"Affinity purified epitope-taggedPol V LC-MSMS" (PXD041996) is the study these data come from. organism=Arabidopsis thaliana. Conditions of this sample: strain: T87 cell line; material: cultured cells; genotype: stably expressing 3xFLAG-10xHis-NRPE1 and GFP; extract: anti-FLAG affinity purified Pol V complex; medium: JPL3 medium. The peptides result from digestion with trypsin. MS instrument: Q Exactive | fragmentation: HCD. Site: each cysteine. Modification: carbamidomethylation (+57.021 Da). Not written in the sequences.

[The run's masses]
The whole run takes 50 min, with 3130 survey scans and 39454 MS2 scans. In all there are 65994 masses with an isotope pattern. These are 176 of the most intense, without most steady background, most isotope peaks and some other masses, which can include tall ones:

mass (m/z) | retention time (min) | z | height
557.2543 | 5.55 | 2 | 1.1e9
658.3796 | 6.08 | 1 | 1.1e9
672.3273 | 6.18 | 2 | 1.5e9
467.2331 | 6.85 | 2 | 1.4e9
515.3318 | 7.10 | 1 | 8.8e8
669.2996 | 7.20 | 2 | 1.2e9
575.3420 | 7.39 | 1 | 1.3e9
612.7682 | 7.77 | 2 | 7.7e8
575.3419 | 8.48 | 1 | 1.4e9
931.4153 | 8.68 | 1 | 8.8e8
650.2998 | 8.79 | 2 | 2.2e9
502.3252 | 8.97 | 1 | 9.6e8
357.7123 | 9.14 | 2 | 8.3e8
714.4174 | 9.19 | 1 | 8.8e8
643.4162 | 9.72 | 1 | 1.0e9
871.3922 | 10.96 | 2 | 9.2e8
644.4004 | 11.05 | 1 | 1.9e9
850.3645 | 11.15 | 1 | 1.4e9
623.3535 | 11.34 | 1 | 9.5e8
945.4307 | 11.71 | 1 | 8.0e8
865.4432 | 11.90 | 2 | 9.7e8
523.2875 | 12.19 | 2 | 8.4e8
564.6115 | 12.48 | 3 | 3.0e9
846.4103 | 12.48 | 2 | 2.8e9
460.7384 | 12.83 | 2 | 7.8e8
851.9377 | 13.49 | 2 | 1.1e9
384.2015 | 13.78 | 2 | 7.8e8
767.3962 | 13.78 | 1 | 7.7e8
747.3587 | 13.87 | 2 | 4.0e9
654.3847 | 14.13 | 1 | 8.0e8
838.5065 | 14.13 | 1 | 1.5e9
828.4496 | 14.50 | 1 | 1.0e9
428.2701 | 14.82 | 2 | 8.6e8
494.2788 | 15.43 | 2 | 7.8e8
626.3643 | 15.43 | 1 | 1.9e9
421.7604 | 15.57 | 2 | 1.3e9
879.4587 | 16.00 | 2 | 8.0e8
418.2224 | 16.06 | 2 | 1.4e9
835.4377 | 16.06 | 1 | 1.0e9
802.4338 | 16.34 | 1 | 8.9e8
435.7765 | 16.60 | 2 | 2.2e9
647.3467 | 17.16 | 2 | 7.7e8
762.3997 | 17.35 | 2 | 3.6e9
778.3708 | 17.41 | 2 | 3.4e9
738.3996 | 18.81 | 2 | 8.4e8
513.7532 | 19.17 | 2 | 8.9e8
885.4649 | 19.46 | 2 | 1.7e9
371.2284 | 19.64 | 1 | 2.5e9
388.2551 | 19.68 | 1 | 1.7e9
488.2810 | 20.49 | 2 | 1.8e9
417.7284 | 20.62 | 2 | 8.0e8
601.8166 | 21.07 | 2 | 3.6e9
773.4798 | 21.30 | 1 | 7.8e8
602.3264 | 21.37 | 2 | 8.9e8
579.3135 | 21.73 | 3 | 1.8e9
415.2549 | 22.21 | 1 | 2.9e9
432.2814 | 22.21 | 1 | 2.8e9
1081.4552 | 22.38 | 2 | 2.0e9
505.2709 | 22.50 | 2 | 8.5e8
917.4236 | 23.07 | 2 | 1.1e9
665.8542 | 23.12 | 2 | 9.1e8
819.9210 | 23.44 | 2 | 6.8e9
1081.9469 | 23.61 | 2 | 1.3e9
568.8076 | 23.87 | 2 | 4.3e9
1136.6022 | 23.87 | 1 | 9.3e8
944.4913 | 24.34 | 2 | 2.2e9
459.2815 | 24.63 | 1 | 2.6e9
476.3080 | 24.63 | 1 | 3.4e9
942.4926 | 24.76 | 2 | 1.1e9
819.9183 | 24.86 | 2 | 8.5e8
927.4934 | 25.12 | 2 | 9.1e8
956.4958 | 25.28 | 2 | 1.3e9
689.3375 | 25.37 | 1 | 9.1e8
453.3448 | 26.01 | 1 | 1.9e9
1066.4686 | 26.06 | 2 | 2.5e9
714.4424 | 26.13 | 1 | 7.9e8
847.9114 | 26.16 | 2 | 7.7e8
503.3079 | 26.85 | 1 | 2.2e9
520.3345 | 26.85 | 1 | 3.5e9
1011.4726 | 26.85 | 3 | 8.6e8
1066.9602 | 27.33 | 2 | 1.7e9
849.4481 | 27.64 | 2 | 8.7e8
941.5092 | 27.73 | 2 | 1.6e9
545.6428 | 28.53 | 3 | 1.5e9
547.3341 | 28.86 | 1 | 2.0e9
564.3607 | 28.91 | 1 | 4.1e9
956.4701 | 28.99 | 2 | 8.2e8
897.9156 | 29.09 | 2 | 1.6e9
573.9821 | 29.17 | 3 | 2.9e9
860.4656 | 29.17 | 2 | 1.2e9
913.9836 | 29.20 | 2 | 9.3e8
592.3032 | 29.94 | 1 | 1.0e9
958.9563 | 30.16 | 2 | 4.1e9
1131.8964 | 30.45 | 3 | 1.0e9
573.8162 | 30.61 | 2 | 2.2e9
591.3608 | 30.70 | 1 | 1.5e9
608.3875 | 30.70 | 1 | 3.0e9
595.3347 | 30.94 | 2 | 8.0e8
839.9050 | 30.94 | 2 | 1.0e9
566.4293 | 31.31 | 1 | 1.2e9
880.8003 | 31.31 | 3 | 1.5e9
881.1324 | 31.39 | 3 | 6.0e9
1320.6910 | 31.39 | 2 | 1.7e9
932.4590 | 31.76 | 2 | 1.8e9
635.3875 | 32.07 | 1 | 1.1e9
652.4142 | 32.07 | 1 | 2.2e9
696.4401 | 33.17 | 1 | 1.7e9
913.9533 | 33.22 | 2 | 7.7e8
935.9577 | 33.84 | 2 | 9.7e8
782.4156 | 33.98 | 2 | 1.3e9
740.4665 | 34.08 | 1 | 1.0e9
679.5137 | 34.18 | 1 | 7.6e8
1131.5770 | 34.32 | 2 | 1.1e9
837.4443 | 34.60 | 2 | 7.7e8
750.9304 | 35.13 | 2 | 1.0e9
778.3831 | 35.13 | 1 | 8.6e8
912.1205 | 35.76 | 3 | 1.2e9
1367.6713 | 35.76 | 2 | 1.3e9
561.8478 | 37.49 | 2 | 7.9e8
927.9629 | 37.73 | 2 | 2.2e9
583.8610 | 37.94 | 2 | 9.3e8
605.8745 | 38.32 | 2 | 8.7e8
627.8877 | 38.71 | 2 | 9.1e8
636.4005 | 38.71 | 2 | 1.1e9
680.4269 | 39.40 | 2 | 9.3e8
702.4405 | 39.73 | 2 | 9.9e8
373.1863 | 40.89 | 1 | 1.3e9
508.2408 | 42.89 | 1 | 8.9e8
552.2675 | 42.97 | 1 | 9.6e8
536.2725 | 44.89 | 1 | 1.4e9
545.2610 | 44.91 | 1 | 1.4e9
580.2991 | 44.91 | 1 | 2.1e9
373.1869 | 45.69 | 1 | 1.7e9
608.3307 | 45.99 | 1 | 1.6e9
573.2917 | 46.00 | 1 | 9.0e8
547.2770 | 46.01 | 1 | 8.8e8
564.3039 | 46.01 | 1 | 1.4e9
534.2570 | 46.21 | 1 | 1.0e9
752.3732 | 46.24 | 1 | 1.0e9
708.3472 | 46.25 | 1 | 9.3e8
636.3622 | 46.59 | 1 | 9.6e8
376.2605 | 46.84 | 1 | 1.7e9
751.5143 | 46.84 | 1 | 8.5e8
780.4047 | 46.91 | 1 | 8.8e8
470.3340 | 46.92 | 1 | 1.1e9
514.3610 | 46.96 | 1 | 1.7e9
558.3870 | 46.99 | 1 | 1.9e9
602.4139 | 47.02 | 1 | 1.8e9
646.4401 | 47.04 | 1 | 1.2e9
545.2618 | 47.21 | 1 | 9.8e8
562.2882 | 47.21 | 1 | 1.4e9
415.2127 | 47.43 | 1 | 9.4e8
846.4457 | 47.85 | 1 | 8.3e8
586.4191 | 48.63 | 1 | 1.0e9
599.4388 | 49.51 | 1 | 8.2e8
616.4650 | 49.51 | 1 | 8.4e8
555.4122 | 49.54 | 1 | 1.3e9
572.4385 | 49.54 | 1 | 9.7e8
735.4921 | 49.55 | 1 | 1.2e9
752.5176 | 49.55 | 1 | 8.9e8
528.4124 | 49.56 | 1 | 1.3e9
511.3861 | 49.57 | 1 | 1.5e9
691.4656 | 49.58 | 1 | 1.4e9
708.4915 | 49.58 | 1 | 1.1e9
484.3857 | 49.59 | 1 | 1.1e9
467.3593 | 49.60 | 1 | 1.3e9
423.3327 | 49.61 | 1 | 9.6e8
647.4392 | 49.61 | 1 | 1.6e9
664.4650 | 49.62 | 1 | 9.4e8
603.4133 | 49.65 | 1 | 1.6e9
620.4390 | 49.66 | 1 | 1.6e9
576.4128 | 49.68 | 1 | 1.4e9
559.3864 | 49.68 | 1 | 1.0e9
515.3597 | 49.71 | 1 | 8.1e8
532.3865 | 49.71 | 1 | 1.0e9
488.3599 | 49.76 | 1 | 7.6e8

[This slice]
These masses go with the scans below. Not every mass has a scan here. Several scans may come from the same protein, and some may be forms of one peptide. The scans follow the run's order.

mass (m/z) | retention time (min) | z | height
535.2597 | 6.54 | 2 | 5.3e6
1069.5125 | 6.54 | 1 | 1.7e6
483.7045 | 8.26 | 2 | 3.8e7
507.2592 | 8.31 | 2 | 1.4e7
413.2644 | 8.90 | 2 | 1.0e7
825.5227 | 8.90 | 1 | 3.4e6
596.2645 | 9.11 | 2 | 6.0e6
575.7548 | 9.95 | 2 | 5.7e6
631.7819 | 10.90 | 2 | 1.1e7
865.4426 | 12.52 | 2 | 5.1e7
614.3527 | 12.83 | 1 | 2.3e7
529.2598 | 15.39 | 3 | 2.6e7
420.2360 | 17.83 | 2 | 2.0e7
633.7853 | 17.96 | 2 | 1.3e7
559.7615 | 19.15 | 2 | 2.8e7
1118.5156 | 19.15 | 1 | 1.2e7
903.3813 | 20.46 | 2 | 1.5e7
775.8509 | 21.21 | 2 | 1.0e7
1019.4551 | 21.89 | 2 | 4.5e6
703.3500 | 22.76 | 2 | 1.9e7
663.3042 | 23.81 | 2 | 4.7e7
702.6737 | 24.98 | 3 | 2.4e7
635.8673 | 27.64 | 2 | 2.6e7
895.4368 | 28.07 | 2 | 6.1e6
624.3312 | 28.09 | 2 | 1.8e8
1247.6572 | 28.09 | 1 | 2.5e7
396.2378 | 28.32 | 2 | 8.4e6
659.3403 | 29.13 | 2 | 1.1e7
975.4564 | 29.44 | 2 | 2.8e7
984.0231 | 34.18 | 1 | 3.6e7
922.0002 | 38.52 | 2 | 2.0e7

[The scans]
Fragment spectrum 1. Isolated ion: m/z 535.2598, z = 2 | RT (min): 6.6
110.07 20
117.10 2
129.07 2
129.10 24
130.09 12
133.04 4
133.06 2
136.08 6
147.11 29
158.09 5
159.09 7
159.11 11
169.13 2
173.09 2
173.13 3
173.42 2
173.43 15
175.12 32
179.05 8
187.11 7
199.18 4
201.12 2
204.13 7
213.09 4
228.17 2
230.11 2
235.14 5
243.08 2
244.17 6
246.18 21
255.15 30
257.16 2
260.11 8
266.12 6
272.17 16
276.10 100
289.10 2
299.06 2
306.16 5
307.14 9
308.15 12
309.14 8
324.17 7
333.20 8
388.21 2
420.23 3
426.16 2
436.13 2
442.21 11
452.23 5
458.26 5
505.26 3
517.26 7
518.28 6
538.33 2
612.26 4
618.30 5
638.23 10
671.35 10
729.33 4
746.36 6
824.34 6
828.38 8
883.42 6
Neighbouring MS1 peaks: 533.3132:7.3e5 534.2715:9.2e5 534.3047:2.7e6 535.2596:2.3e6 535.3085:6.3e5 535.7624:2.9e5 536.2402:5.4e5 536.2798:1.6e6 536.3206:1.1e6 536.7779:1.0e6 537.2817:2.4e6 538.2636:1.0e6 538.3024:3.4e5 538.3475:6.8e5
Ions assigned:
  147.11 y1
  129.10 y1-H2O
  246.18 y2
  110.07 H immonium
  130.09 y1-NH3
  159.11 a2
  442.21 y7 2+
  324.17 b3
  187.11 b2
  746.36 y6
  824.34 b7
  883.42 y7
  306.16 b3-H2O
  618.30 y5
  458.26 y4
  452.23 b4
  612.26 b5
  729.33 y6-NH3
  133.04 C(cam) immonium
  228.17 y2-H2O
  426.16 HQC internal
Peptide call: SVHQCPDVK (prob. 99%)
Protein: Cell division control protein 48 homolog A (CDC48A, P54609) (or a close relative)

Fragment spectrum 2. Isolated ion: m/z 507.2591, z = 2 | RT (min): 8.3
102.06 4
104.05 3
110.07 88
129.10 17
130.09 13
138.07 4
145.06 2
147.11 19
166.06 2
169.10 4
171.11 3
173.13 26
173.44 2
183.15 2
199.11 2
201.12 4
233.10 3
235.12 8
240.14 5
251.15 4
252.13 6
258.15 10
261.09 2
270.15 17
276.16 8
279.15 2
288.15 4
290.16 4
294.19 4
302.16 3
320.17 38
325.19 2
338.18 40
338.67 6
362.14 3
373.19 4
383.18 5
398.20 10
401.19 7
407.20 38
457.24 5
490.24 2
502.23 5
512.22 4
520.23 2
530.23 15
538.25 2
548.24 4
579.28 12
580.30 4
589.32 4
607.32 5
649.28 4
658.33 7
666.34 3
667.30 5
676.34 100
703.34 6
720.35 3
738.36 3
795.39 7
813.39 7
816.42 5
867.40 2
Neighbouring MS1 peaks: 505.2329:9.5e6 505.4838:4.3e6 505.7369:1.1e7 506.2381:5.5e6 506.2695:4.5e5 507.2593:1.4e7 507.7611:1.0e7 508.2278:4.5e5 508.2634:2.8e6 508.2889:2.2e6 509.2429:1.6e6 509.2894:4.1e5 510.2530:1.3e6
Ions assigned:
  676.34 y6
  110.07 H immonium
  338.18 b3
  320.17 b3-H2O
  407.20 y3
  173.13 a2
  147.11 y1
  129.10 y1-H2O
  270.15 PAT internal
  530.23 PATME internal
  130.09 y1-NH3
  579.28 y5
  258.15 y2-H2O
  398.20 y7-H2O 2+
  235.12 HP internal
  276.16 y2
  658.33 y6-H2O
  795.39 y7-H2O
  813.39 y7
  401.19 PATM internal
  338.67 y6 2+
  252.13 PAT-H2O internal
  607.32 b6
  169.10 PA internal
  201.12 b2
  251.15 LH internal
  102.06 E immonium
  589.32 b6-H2O
  233.10 TM internal
  720.35 b7-H2O
  104.05 M immonium
  738.36 b7
  362.14 TME internal
  490.24 y4-H2O
  867.40 b8
  261.09 ME internal
Peptide call: SLHPATMEK (prob. 99%)
Protein: Cell division control protein 48 homolog A (CDC48A, P54609)

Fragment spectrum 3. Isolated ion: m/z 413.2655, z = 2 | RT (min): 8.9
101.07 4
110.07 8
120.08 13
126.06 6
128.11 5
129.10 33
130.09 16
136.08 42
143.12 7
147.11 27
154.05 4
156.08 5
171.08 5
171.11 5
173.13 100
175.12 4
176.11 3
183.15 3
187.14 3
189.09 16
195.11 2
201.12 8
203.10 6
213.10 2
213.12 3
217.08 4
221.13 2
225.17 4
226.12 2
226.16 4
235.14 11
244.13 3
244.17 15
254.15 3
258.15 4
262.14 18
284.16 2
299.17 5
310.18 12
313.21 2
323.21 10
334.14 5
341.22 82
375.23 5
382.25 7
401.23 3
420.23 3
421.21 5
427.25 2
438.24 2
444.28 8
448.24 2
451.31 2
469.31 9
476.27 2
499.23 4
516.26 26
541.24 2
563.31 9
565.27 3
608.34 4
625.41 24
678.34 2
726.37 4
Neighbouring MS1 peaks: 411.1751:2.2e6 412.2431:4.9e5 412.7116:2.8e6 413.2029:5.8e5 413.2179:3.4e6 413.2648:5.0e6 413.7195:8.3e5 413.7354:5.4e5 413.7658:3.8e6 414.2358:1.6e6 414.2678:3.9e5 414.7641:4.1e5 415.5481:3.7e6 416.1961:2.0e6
Ions assigned:
  173.13 a2
  341.22 y3
  129.10 y1-H2O
  147.11 y1
  625.41 y6
  130.09 y1-NH3
  244.17 y2
  323.21 y3-H2O
  469.31 y4
  201.12 b2
  382.25 GVKP internal
  143.12 IG-CO internal
  171.11 IG internal
  258.15 b3
  226.16 y2-H2O
  195.11 PP internal
  313.21 y6 2+
  451.31 y4-H2O
Peptide call: SIGVKPPK (prob. 99%)
Protein: Cell division control protein 48 homolog A (CDC48A, P54609) (or a close relative)

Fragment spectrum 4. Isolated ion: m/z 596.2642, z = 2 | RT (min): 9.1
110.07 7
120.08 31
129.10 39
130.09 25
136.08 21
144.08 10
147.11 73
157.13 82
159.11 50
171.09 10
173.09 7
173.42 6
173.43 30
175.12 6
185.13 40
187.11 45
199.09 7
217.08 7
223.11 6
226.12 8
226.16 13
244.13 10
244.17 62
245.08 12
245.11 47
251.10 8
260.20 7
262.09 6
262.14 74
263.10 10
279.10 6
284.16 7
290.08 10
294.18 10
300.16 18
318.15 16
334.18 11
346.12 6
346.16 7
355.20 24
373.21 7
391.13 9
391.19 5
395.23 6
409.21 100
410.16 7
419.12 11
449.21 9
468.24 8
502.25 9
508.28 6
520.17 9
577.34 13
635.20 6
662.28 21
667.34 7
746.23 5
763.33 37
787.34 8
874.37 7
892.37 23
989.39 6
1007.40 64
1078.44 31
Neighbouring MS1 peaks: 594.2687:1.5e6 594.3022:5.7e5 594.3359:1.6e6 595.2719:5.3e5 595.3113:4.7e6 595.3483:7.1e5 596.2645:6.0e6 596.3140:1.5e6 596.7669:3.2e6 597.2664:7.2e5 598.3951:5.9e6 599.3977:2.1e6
Ions assigned:
  157.13 a2
  147.11 y1
  1007.40 y8
  244.17 y2
  185.13 b2
  129.10 y1-H2O
  763.33 y6
  1078.44 y9
  130.09 y1-NH3
  355.20 y3-H2O
  892.37 y7
  662.28 y5
  300.16 b3
  226.16 y2-H2O
  245.08 DE internal
  419.12 CEE internal
  290.08 CE internal
  502.25 y4
  391.13 ETC internal
  520.17 ETCE internal
  373.21 y3
  874.37 y7-H2O
  217.08 DE-CO internal
  262.09 TC internal
  989.39 y8-H2O
Peptide call: LADETCEEPK (prob. 99%)
Protein: Cell division control protein 48 homolog A (CDC48A, P54609) (or a close relative)

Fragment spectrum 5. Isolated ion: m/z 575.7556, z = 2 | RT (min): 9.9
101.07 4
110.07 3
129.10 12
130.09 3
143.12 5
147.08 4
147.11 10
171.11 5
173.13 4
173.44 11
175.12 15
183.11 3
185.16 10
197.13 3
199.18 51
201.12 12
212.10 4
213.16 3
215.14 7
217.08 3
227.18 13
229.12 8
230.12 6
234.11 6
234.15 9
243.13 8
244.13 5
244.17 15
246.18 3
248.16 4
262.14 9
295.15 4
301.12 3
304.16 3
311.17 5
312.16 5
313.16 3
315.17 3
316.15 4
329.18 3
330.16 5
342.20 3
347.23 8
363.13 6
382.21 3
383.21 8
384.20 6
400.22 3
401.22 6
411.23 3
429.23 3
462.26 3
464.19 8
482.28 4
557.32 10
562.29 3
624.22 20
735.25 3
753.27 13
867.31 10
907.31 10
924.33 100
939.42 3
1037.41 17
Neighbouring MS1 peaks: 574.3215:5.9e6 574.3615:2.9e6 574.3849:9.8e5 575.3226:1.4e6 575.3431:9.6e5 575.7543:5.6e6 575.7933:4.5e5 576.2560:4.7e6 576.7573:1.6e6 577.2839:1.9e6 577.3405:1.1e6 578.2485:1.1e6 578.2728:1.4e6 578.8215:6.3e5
Ions assigned:
  924.33 y7
  199.18 a2
  624.22 y4
  1037.41 y8
  175.12 y1
  227.18 b2
  753.27 y5
  907.31 y7-NH3
  867.31 y6
  464.19 y3
  171.11 LG internal
  143.12 LG-CO internal
  304.16 y2
  735.25 y5-H2O
  301.12 GNE internal
Peptide call: ILGNECCER (prob. 99%)
Protein: Protein NRT1/ PTR FAMILY 8.3 (NPF8.3, P46032) (or a close relative)

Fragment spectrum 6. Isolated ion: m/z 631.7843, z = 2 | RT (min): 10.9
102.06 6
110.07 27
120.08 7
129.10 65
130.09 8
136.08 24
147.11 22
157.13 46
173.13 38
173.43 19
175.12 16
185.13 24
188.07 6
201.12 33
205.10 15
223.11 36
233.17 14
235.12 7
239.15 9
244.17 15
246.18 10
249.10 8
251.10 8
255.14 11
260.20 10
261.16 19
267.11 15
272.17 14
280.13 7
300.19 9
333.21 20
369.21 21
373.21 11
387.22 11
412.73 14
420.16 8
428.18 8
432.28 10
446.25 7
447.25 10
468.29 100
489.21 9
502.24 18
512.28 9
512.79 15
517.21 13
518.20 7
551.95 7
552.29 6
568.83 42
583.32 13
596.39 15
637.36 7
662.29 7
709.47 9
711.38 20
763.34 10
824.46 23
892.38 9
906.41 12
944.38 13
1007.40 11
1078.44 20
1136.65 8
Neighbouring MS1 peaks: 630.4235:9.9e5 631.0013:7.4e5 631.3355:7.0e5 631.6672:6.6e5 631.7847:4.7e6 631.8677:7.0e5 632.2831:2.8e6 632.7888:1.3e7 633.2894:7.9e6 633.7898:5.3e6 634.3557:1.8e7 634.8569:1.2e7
Relative to scan 4, the neutral mass is about 71.04 Da heavier. Recurring here: scan 4's y1, y2, y3, y5, y6, y7, y8 and y9.
Ions assigned:
  129.10 y1-H2O
  157.13 a2
  185.13 b2
  147.11 y1
  1078.44 y9
  244.17 y2
  373.21 y3
  1007.40 y8
  763.34 y6
  892.38 y7
  130.09 y1-NH3
  662.29 y5
  102.06 E immonium
Peptide call: ALADETCEEPK (prob. 99%)
Protein: Cell division control protein 48 homolog A (CDC48A, P54609) (or a close relative)

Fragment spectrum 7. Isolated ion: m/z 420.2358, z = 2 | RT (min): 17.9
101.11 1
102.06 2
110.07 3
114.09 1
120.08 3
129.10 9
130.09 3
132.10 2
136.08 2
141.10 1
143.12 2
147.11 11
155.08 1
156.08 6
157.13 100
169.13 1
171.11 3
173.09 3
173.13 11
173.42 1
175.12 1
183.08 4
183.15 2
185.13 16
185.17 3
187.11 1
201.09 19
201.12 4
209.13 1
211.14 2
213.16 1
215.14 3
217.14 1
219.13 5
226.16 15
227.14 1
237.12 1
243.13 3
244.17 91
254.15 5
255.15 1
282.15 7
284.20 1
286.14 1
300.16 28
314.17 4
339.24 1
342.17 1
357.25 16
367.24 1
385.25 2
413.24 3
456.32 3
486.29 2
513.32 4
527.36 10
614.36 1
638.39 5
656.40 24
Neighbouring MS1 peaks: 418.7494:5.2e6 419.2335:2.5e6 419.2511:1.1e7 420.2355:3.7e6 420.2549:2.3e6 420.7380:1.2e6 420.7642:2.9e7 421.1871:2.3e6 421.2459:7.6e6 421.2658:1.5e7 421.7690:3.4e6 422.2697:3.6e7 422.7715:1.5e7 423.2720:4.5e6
Ions assigned:
  156.08 y1
  171.11 b2
  110.07 H immonium
  143.12 a2
  255.15 y2
  286.14 b3
Peptide call: LGDVISVH (prob. 55%)
Protein: Cell division control protein 48 homolog A (CDC48A, P54609) (or a close relative), if the peptide is right

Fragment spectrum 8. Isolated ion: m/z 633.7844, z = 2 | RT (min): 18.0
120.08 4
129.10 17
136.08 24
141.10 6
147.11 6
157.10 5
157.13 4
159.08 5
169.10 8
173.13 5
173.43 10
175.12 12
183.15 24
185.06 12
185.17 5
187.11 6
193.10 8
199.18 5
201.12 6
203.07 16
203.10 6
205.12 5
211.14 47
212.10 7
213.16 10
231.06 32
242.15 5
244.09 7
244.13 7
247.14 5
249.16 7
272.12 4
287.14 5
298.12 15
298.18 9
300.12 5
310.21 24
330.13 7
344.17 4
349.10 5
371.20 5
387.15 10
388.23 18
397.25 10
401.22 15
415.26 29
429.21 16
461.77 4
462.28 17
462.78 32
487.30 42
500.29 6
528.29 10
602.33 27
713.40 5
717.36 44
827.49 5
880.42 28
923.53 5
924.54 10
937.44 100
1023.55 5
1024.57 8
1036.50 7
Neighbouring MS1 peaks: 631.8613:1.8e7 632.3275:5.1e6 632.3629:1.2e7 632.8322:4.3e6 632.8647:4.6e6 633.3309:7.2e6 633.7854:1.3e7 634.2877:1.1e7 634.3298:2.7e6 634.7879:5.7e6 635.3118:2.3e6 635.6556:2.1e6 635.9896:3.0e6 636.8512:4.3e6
Ions assigned:
  937.44 y9
  717.36 y7
  487.30 y5
  231.06 b2
  880.42 y8
  602.33 y6
  136.08 Y immonium
  388.23 y4
  129.10 VG-CO internal
  203.07 a2
  175.12 y1
  387.15 b4
  330.13 b3
  371.20 y4-NH3
  157.10 VG internal
  272.12 DVG internal
Peptide call: DDVGYDDVGGVR (prob. 99%)
Protein: Cell division control protein 48 homolog A (CDC48A, P54609)

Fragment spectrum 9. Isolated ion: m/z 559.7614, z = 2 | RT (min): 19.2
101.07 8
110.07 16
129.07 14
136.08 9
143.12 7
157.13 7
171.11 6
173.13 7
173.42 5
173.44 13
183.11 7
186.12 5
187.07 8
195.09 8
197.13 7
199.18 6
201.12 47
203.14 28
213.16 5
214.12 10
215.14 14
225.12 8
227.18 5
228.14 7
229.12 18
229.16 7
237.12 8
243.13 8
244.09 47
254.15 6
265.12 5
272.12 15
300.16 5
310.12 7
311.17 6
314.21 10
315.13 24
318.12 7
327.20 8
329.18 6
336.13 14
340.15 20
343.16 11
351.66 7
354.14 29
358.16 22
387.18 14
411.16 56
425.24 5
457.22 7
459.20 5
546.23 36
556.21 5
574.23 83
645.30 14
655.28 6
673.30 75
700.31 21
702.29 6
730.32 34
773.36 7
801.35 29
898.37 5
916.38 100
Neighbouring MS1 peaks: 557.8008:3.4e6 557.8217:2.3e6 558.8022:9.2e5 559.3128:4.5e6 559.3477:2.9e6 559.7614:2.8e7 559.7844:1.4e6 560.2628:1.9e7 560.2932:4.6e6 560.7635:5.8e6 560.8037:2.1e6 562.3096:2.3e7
Ions assigned:
  916.38 b9
  574.23 b5
  673.30 b6
  411.16 b4
  244.09 GAD internal
  201.12 DL-CO internal
  546.23 a5
  730.32 b7
  801.35 b8
  354.14 b3
  203.14 y2
  229.12 DL internal
  110.07 H immonium
  645.30 a6
  129.07 GA internal
  336.13 b3-H2O
  343.16 VGAD internal
  136.08 Y immonium
  101.07 GA-CO internal
  195.09 HG internal
  187.07 AD internal
  228.14 VGA internal
  773.36 a8
  457.22 HGYV internal
  655.28 b6-H2O
  459.20 THGY internal
  556.21 b5-H2O
  300.16 y3-H2O
  898.37 b9-H2O
Peptide call: DTHGYVGADLA (prob. 99%)
Protein: Cell division control protein 48 homolog A (CDC48A, P54609) (or a close relative)

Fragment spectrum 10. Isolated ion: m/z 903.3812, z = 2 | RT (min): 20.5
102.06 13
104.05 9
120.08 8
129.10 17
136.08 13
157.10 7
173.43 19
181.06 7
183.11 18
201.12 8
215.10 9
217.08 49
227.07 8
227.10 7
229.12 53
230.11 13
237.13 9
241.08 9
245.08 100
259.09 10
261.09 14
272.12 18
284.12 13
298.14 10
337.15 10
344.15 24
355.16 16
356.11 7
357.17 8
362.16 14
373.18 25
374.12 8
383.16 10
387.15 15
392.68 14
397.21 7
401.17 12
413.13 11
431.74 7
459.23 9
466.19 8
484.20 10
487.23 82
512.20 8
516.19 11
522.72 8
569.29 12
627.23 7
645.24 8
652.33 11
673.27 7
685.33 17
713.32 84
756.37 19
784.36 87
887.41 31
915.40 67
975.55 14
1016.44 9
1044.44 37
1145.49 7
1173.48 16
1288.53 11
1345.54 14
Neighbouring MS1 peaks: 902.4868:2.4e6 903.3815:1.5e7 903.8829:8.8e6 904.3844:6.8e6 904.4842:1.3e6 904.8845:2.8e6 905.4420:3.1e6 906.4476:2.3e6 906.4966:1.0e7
Ions assigned:
  245.08 ED internal
  784.36 b7
  713.32 b6
  487.23 b4
  915.40 b8
  229.12 y2-H2O
  217.08 SE internal
  1044.44 b9
  887.41 a8
  373.18 b3
  344.15 y3-H2O
  756.37 a7
  272.12 DGV internal
  685.33 a6
  129.10 GV-CO internal
  1173.48 b10
  387.15 DGVD internal
  362.16 y3
  261.09 ME internal
  1345.54 b12
  102.06 E immonium
  401.17 EDGV internal
  1288.53 b11
  298.14 PEA internal
  259.09 EE internal
  459.23 a4
  104.05 M immonium
  241.08 EE-H2O internal
  215.10 VD internal
  522.72 b9 2+
  374.12 EED internal
  227.07 ED-H2O internal
  673.27 b12 2+
  227.10 PE internal
  1145.49 a10
  356.11 EED-H2O internal
  157.10 GV internal
Peptide call: RSENPEAMEEDGVDEV (prob. 99%)
Protein: Cell division control protein 48 homolog A (CDC48A, P54609)

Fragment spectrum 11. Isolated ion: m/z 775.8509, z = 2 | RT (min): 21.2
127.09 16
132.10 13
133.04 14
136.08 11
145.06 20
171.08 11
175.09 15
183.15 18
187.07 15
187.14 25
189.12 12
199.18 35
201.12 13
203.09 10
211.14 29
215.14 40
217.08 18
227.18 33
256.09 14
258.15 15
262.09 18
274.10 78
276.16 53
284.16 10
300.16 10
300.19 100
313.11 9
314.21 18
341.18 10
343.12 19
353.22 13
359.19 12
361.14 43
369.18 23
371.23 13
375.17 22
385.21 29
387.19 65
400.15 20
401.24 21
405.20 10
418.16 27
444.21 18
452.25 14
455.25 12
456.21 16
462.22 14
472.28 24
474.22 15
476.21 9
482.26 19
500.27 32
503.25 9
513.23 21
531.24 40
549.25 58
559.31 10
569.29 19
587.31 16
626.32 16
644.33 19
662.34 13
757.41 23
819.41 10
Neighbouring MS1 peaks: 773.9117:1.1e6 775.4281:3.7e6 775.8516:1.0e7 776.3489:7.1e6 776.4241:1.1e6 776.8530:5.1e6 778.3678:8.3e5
Ions assigned:
  175.09 a2
  371.23 y3-H2O
  819.41 y7
  203.09 b2
Peptide call: AMEEDGVDEVSEIK (prob. 35%)
Protein: Cell division control protein 48 homolog A (CDC48A, P54609), if the peptide is right

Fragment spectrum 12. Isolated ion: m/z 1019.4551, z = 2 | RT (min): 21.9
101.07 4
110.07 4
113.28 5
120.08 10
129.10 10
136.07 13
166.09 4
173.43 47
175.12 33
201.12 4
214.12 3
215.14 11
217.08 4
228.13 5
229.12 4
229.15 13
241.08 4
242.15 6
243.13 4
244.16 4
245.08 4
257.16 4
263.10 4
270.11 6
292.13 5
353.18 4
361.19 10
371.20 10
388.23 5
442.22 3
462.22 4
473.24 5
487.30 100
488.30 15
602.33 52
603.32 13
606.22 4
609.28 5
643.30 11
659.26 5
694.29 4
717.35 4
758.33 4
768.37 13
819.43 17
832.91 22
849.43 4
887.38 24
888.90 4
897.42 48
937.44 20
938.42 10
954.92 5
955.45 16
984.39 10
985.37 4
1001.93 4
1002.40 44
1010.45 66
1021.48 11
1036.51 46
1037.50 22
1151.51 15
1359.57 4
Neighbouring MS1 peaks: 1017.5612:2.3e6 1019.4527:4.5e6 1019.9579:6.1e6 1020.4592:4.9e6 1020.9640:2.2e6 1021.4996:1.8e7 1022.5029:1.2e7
Compared with scan 8, this peptide measures about 771.34 Da heavier. Recurring here: scan 8's y1, y4, y5, y6, y7 and y9. Moved by the same mass: that scan's b2 to 1002.40 (b8 here).
Ions assigned:
  487.30 y5
  1010.45 precursor-H2O 2+
  602.33 y6
  897.42 y16 2+
  1036.51 y10
  1002.40 b8
  175.12 y1
  887.38 b7
  832.91 y15 2+
  937.44 y9
  136.07 Y immonium
  768.37 y14 2+
  984.39 b8-H2O
  388.23 y4
  659.26 b5
  954.92 y17 2+
  717.35 y7
  985.37 b8-NH3
  888.90 y16-NH3 2+
  217.08 a2
  257.16 y2-NH3
  245.08 b2
  214.12 VGG internal
Peptide call: EDEERLDDVGYDDVGGVR (prob. 99%)
Protein: Cell division control protein 48 homolog A (CDC48A, P54609)

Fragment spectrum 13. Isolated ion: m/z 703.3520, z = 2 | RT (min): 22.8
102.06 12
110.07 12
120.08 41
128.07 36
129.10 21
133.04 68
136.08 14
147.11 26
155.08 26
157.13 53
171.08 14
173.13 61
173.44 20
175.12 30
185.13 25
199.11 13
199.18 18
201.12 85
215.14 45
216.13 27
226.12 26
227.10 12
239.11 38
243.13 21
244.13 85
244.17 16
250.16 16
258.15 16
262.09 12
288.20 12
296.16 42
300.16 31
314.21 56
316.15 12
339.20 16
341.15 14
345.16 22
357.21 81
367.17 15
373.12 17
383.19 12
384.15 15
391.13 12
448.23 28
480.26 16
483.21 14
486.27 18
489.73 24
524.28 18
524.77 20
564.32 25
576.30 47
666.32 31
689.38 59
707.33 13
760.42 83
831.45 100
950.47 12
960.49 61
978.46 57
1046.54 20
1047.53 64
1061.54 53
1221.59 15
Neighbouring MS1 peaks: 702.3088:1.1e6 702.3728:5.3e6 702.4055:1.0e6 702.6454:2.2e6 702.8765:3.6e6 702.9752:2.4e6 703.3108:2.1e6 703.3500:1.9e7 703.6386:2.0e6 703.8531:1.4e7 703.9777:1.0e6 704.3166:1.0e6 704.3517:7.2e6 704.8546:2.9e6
Ions assigned:
  831.45 y7
  760.42 y6
  133.04 C(cam) immonium
  960.49 y8
  689.38 y5
  1061.54 y9
  157.13 a2
  576.30 y4
  175.12 y1
  448.23 y3
  185.13 b2
  345.16 b3
  373.12 CTE-H2O internal
  1221.59 y10
  391.13 CTE internal
  102.06 E immonium
  288.20 y2
Peptide call: ALCTEAALQCIR (prob. 99%)
Protein: Cell division control protein 48 homolog A (CDC48A, P54609) (or a close relative)

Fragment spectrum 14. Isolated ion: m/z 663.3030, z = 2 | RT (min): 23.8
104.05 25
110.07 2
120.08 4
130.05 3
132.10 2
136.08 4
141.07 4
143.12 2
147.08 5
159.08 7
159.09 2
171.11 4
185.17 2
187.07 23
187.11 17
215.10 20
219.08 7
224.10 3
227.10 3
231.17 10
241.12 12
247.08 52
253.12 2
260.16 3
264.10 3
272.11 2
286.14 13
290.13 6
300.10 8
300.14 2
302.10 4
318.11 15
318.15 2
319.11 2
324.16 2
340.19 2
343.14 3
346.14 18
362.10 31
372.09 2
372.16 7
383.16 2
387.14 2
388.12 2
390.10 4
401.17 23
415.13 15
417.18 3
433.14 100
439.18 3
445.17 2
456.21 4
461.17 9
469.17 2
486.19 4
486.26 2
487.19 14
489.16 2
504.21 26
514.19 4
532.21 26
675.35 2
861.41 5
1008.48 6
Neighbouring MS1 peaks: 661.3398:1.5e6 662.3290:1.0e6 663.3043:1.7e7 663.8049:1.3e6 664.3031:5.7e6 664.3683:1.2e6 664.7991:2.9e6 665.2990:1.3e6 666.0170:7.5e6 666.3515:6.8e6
Ions assigned:
  504.21 b4-H2O
  104.05 M immonium
  286.14 y5-NH3 2+
  1008.48 y9
  290.13 a2
  861.41 y8
  120.08 F immonium
  675.35 y6
  159.09 W immonium
Peptide call: MWFGESEANVR (prob. 50%)
Protein: Cell division control protein 48 homolog A (CDC48A, P54609) (or a close relative), if the peptide is right

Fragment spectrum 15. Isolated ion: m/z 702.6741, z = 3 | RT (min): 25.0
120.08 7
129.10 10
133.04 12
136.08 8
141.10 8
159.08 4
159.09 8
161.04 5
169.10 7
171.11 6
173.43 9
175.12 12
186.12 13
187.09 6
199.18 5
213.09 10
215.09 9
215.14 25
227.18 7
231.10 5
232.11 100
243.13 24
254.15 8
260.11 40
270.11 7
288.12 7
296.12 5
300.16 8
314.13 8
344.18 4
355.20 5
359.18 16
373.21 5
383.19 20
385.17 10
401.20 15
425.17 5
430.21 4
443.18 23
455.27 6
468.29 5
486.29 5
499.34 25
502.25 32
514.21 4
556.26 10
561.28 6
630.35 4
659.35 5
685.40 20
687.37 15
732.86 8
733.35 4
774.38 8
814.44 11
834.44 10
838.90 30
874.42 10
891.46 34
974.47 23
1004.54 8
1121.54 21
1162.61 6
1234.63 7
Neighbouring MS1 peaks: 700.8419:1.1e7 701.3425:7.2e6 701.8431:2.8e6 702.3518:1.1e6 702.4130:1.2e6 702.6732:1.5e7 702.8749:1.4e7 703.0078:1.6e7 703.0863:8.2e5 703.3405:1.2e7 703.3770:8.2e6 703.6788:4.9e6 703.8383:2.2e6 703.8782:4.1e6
Ions assigned:
  232.11 a2
  260.11 b2
  838.90 y14 2+
  499.34 y4
  215.14 EI-CO internal
  243.13 EI internal
  974.47 y8
  443.18 PDTE internal
  1121.54 y9
  685.40 y6
  383.19 VAPD internal
  359.18 b3
  133.04 a1
  175.12 y1
  814.44 y7
  874.42 y15 2+
  556.26 PDTEI internal
  385.17 APDT internal
  213.09 PD internal
  141.10 AP-CO internal
  314.13 PDT internal
  732.86 y12 2+
  120.08 F immonium
  169.10 AP internal
  1234.63 y10
  561.28 y9 2+
  171.11 VA internal
  231.10 TE internal
  296.12 PDT-H2O internal
  430.21 b4
  344.18 TEI internal
Peptide call: CVVAPDTEIFCEGEPVKR (prob. 99%)
Protein: Cell division control protein 48 homolog A (CDC48A, P54609) (or a close relative)

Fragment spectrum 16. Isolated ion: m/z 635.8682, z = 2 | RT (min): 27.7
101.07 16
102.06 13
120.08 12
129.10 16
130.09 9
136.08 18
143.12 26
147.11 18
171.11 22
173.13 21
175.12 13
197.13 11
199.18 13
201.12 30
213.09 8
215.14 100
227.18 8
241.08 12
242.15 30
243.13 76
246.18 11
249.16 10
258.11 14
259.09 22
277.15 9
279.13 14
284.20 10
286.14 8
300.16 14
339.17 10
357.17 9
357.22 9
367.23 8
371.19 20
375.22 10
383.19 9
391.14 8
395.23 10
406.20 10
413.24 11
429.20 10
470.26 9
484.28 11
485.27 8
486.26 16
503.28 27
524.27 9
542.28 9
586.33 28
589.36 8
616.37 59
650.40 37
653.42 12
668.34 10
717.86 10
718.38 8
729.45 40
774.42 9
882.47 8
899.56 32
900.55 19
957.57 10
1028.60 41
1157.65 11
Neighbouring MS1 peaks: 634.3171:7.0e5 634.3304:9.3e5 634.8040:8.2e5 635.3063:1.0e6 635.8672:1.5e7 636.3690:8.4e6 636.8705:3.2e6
Ions assigned:
  215.14 a2
  243.13 b2
  616.37 y5
  1028.60 y9
  729.45 y6
  899.56 y8
  242.15 LQ internal
  503.28 y4
  143.12 GL-CO internal
  171.11 GL internal
  259.09 EE internal
  371.19 LQE internal
  147.11 y1
  129.10 y1-H2O
  101.07 Q immonium
  486.26 y4-NH3
  300.16 EGL internal
  258.11 QE internal
  102.06 E immonium
  199.18 LI-CO internal
  241.08 EE-H2O internal
  484.28 ILQE internal
  246.18 y2
  1157.65 y10
  413.24 EGLI internal
  429.20 b4
  375.22 y3
  284.20 GLI internal
  470.26 LQEV internal
  542.28 b5
  130.09 y1-NH3
  524.27 b5-H2O
  485.27 y4-H2O
  227.18 LI internal
Peptide call: IEEGLILQEVK (prob. 99%)
Protein: Protein NRT1/ PTR FAMILY 8.3 (NPF8.3, P46032)

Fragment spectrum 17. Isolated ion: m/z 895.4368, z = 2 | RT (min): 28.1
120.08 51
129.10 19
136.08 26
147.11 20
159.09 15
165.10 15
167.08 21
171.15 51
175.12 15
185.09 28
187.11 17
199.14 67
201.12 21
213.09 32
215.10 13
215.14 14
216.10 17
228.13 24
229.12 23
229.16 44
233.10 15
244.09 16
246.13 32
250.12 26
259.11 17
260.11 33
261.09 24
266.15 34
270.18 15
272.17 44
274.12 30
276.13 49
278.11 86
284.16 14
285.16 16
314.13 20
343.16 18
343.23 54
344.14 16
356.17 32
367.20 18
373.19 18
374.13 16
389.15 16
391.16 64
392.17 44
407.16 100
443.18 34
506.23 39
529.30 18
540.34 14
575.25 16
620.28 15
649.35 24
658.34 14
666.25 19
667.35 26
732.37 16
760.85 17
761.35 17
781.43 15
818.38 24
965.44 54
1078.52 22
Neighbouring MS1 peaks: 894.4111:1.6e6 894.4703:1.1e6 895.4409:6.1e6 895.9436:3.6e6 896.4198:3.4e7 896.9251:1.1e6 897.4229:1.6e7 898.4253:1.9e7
Ions assigned:
  199.14 b2
  343.23 y3
  965.44 y8
  171.15 a2
  120.08 F immonium
  229.16 y2-NH3
  443.18 PDTE internal
  818.38 y7
  1078.52 y9
  147.11 y1
  314.13 PDT internal
  129.10 y1-H2O
  529.30 y5
  761.35 y13 2+ iso1
  760.85 y13 2+
  270.18 b3
  658.34 y6
Peptide call: VVAPDTEIFCEGEPVK (prob. 99%)
Protein: Cell division control protein 48 homolog A (CDC48A, P54609) (or a close relative)

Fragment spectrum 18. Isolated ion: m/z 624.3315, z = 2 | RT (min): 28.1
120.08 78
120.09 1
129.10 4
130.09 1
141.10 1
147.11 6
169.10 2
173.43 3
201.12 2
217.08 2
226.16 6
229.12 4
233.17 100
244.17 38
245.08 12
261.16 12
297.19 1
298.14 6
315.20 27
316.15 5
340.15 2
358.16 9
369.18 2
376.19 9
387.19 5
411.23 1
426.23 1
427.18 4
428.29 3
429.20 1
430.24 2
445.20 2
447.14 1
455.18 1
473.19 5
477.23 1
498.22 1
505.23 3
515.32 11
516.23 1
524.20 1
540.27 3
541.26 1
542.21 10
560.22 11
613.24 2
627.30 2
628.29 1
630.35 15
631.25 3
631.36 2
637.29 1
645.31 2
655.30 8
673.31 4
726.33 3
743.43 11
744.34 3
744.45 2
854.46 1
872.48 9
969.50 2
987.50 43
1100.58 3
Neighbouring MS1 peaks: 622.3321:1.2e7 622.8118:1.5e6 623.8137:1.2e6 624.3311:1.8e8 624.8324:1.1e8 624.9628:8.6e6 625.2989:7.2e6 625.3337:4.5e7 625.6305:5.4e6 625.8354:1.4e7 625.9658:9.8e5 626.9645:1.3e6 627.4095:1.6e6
Ions assigned:
  233.17 a2
  120.08 F immonium
  987.50 y9
  244.17 y2
  315.20 y3
  630.35 y6
  261.16 b2
  245.08 DE internal
  743.43 y7
  515.32 y5
  358.16 IDE internal
  872.48 y8
  376.19 b3
  226.16 y2-H2O
  298.14 IDS-H2O internal
  147.11 y1
  473.19 DEID internal
  316.15 IDS internal
  387.19 DSIA internal
  229.12 ID internal
  129.10 y1-H2O
  505.23 b4
  1100.58 y10
  428.29 y4
  969.50 y9-H2O
  217.08 DE-CO internal
  340.15 IDE-H2O internal
  201.12 SI internal
  445.20 EIDS internal
  169.10 AP internal
  854.46 y8-H2O
  130.09 y1-NH3
  297.19 y3-H2O
  477.23 a4
  141.10 AP-CO internal
Peptide call: FIDEIDSIAPK (prob. 99%)
Protein: Cell division control protein 48 homolog A (CDC48A, P54609) (or a close relative)

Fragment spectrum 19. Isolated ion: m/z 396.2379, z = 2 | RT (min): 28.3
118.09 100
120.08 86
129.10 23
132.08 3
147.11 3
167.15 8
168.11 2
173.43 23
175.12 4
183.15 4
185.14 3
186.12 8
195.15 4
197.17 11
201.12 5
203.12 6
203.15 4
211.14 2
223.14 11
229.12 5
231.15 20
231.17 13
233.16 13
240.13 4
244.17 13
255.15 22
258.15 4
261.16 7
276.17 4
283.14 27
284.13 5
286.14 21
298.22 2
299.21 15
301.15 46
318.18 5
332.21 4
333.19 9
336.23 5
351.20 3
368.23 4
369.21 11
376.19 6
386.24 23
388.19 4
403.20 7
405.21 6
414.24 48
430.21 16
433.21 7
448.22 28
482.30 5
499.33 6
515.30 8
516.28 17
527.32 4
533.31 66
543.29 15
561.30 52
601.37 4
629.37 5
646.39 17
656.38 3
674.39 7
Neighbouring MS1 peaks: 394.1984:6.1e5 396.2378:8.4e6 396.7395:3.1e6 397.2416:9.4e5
Ions assigned:
  118.09 y1
  120.08 F immonium
  533.31 a5
  561.30 b5
  414.24 b4
  301.15 b3
  283.14 b3-H2O
  386.24 a4
  286.14 GDL internal
  646.39 a6
  543.29 b5-H2O
  231.17 y2
  233.16 LF-CO internal
  186.12 b2
  674.39 b6
  433.21 GDLF internal
  261.16 LF internal
  376.19 DLF internal
  284.13 b3-NH3
  229.12 DL internal
  201.12 DL-CO internal
  656.38 b6-H2O
  168.11 b2-H2O
Peptide call: KGDLFLV (prob. 95%)
Protein: Cell division control protein 48 homolog A (CDC48A, P54609) (or a close relative)

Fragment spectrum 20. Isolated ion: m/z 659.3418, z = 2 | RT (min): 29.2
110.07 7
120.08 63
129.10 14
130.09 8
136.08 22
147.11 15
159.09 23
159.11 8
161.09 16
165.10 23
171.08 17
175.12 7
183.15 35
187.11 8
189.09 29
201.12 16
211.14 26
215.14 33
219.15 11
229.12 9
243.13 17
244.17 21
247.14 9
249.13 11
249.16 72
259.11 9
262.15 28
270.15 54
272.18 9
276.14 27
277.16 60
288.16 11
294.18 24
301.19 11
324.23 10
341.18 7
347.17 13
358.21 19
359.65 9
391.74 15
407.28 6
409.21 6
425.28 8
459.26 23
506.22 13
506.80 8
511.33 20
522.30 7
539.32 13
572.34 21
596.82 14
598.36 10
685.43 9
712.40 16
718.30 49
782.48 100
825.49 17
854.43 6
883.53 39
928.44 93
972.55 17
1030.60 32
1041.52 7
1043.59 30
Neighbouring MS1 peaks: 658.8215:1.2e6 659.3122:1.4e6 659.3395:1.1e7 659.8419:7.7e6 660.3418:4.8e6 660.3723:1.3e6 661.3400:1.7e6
Ions assigned:
  928.44 y8
  249.16 a2
  277.16 b2
  718.30 y6
  262.15 y2
  136.08 Y immonium
  506.22 y4
  324.23 IPL internal
  359.65 y6 2+
  175.12 y1
  1041.52 y9
Peptide call: IYIPLPDEDSR (prob. 99%)
Protein: Cell division control protein 48 homolog A (CDC48A, P54609) (or a close relative)

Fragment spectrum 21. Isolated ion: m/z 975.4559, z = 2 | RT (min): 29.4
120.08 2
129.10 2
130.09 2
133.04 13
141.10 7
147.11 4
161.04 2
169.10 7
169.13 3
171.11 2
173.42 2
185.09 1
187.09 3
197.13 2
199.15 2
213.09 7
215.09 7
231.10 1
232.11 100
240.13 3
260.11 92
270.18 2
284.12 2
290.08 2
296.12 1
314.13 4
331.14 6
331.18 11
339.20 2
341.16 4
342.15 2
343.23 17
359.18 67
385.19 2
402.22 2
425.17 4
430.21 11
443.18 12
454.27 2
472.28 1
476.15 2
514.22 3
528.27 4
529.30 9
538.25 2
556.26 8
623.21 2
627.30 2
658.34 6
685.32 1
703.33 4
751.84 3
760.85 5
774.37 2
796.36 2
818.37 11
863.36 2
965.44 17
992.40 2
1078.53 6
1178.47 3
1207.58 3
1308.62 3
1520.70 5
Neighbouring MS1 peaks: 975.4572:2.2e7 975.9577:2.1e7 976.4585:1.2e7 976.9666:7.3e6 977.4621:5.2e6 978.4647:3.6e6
Compared with scan 15, this peptide measures about 156.10 Da lighter. The peaks in common include that scan's b2, b3 and b4. Moved by the same mass: that scan's y4 to 343.23 (y3 here), y6 to 529.30 (y5 here), y7 to 658.34 (y6 here), y8 to 818.37 (y7 here), y9 to 965.44 (y8 here).
Ions assigned:
  232.11 a2
  260.11 b2
  359.18 b3
  343.23 y3
  965.44 y8
  133.04 a1
  443.18 PDTE internal
  430.21 b4
  331.18 a3
  818.37 y7
  529.30 y5
  556.26 PDTEI internal
  169.10 AP internal
  141.10 AP-CO internal
  213.09 PD internal
  1078.53 y9
  658.34 y6
  760.85 y13 2+
  1520.70 y13
  314.13 PDT internal
  147.11 y1
  341.16 b3-H2O
  703.33 PDTEIF internal
  1308.62 y11
  751.84 y13-H2O 2+
  169.13 PV-CO internal
  1207.58 y10
  402.22 a4
  120.08 F immonium
  197.13 PV internal
  199.15 VV internal
  129.10 y1-H2O
  290.08 CE internal
  476.15 CEGE internal
  270.18 VVA internal
  284.12 APD internal
  171.11 VA internal
  454.27 y4-H2O
  796.36 y14 2+
  130.09 y1-NH3
  185.09 PD-CO internal
  472.28 y4
  231.10 TE internal
Peptide call: CVVAPDTEIFCEGEPVK (prob. 99%)
Protein: Cell division control protein 48 homolog A (CDC48A, P54609) (or a close relative)

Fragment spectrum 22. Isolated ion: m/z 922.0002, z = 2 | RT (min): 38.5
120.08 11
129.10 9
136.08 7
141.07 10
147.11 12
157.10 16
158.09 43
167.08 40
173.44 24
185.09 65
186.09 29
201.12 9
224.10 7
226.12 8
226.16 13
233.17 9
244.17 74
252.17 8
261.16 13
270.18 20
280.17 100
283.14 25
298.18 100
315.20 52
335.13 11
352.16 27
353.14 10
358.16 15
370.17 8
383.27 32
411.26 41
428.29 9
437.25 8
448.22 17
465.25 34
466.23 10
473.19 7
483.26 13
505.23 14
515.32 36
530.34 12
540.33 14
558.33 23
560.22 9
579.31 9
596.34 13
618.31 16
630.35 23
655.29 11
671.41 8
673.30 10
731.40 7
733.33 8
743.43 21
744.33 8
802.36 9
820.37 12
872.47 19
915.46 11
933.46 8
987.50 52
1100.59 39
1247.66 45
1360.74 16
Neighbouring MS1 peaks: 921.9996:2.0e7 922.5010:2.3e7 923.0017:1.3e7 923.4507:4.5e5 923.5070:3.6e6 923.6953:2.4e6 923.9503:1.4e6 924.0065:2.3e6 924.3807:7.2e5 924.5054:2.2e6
Relative to scan 18, this peptide measures about 595.34 Da heavier. Shared peaks include scan 18's y3, y4, y5, y6, y7, y8, y9 and y10.
Ions assigned:
  298.18 y3-NH3
  244.17 y2
  185.09 PS internal
  987.50 y9
  315.20 y3
  1247.66 y11
  158.09 a2
  411.26 y4-NH3
  167.08 PS-H2O internal
  1100.59 y10
  515.32 y5
  465.25 b5-H2O
  186.09 b2
  352.16 b4-H2O
  283.14 b3
  630.35 y6
  743.43 y7
  872.47 y8
  1360.74 y12
  157.10 PS-CO internal
  358.16 IDE internal
  505.23 FIDE internal
  483.26 b5
  226.16 y2-H2O
  596.34 b6
  261.16 IF internal
  147.11 y1
  120.08 F immonium
  466.23 b5-NH3
  353.14 b4-NH3
  428.29 y4
  201.12 SI internal
  233.17 IF-CO internal
  579.31 b6-NH3
  129.10 y1-H2O
  370.17 b4
  671.41 PSIIFI internal
  473.19 DEID internal
Peptide call: NAPSIIFIDEIDSIAPK (prob. 99%)
Protein: Cell division control protein 48 homolog A (CDC48A, P54609) (or a close relative)

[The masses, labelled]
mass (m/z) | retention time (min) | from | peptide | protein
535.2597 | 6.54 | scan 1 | SVHQCPDVK | CDC48A (or a close relative)
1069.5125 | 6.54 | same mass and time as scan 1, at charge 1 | SVHQCPDVK | CDC48A (or a close relative)
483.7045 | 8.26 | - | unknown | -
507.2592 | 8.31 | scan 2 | SLHPATMEK | CDC48A
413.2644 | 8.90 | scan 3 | SIGVKPPK | CDC48A (or a close relative)
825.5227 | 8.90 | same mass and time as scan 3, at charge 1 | SIGVKPPK | CDC48A (or a close relative)
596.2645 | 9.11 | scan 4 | LADETCEEPK | CDC48A (or a close relative)
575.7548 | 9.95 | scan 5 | ILGNECCER | NPF8.3 (or a close relative)
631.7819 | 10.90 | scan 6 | ALADETCEEPK | CDC48A (or a close relative)
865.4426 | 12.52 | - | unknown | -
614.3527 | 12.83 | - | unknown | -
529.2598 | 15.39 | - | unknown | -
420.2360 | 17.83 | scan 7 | LGDVISVH (uncertain) | CDC48A (or a close relative), if the peptide is right
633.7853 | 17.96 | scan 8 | DDVGYDDVGGVR | CDC48A
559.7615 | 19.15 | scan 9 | DTHGYVGADLA | CDC48A (or a close relative)
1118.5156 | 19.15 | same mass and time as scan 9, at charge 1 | DTHGYVGADLA | CDC48A (or a close relative)
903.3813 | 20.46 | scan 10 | RSENPEAMEEDGVDEV | CDC48A
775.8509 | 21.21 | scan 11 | AMEEDGVDEVSEIK (only a guess) | CDC48A, if the peptide is right
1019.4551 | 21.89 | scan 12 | EDEERLDDVGYDDVGGVR | CDC48A
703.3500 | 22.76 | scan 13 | ALCTEAALQCIR | CDC48A (or a close relative)
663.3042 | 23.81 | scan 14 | MWFGESEANVR (only a guess) | CDC48A (or a close relative), if the peptide is right
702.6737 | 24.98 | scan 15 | CVVAPDTEIFCEGEPVKR | CDC48A (or a close relative)
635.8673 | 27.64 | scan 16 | IEEGLILQEVK | NPF8.3
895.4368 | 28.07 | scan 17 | VVAPDTEIFCEGEPVK | CDC48A (or a close relative)
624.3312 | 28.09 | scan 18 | FIDEIDSIAPK | CDC48A (or a close relative)
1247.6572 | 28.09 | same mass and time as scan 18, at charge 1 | FIDEIDSIAPK | CDC48A (or a close relative)
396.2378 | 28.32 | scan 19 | KGDLFLV | CDC48A (or a close relative)
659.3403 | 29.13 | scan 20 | IYIPLPDEDSR | CDC48A (or a close relative)
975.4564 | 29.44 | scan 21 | CVVAPDTEIFCEGEPVK | CDC48A (or a close relative)
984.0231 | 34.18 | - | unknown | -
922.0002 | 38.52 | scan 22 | NAPSIIFIDEIDSIAPK | CDC48A (or a close relative)

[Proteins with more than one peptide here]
- Scans 1, 2, 3, 4, 6, 8, 9, 10, 12, 13, 15, 17, 18, 19, 20, 21 and 22: 17 peptides of Cell division control protein 48 homolog A (CDC48A, P54609). These scans cover residues 44-52, 75-85, 105-113, 152-158, 178-213, 235-242, 299-315, 405-427, 647-657 and 717-732 of its 809 residues. 13 of the peptides could also come from a close relative. Scans 7, 11 and 14 may belong here too.
- Scans 5 and 16: 2 peptides of Protein NRT1/ PTR FAMILY 8.3 (NPF8.3, P46032). These scans cover residues 12-22 and 51-59 of its 585 residues. 1 of the peptides could also come from a close relative.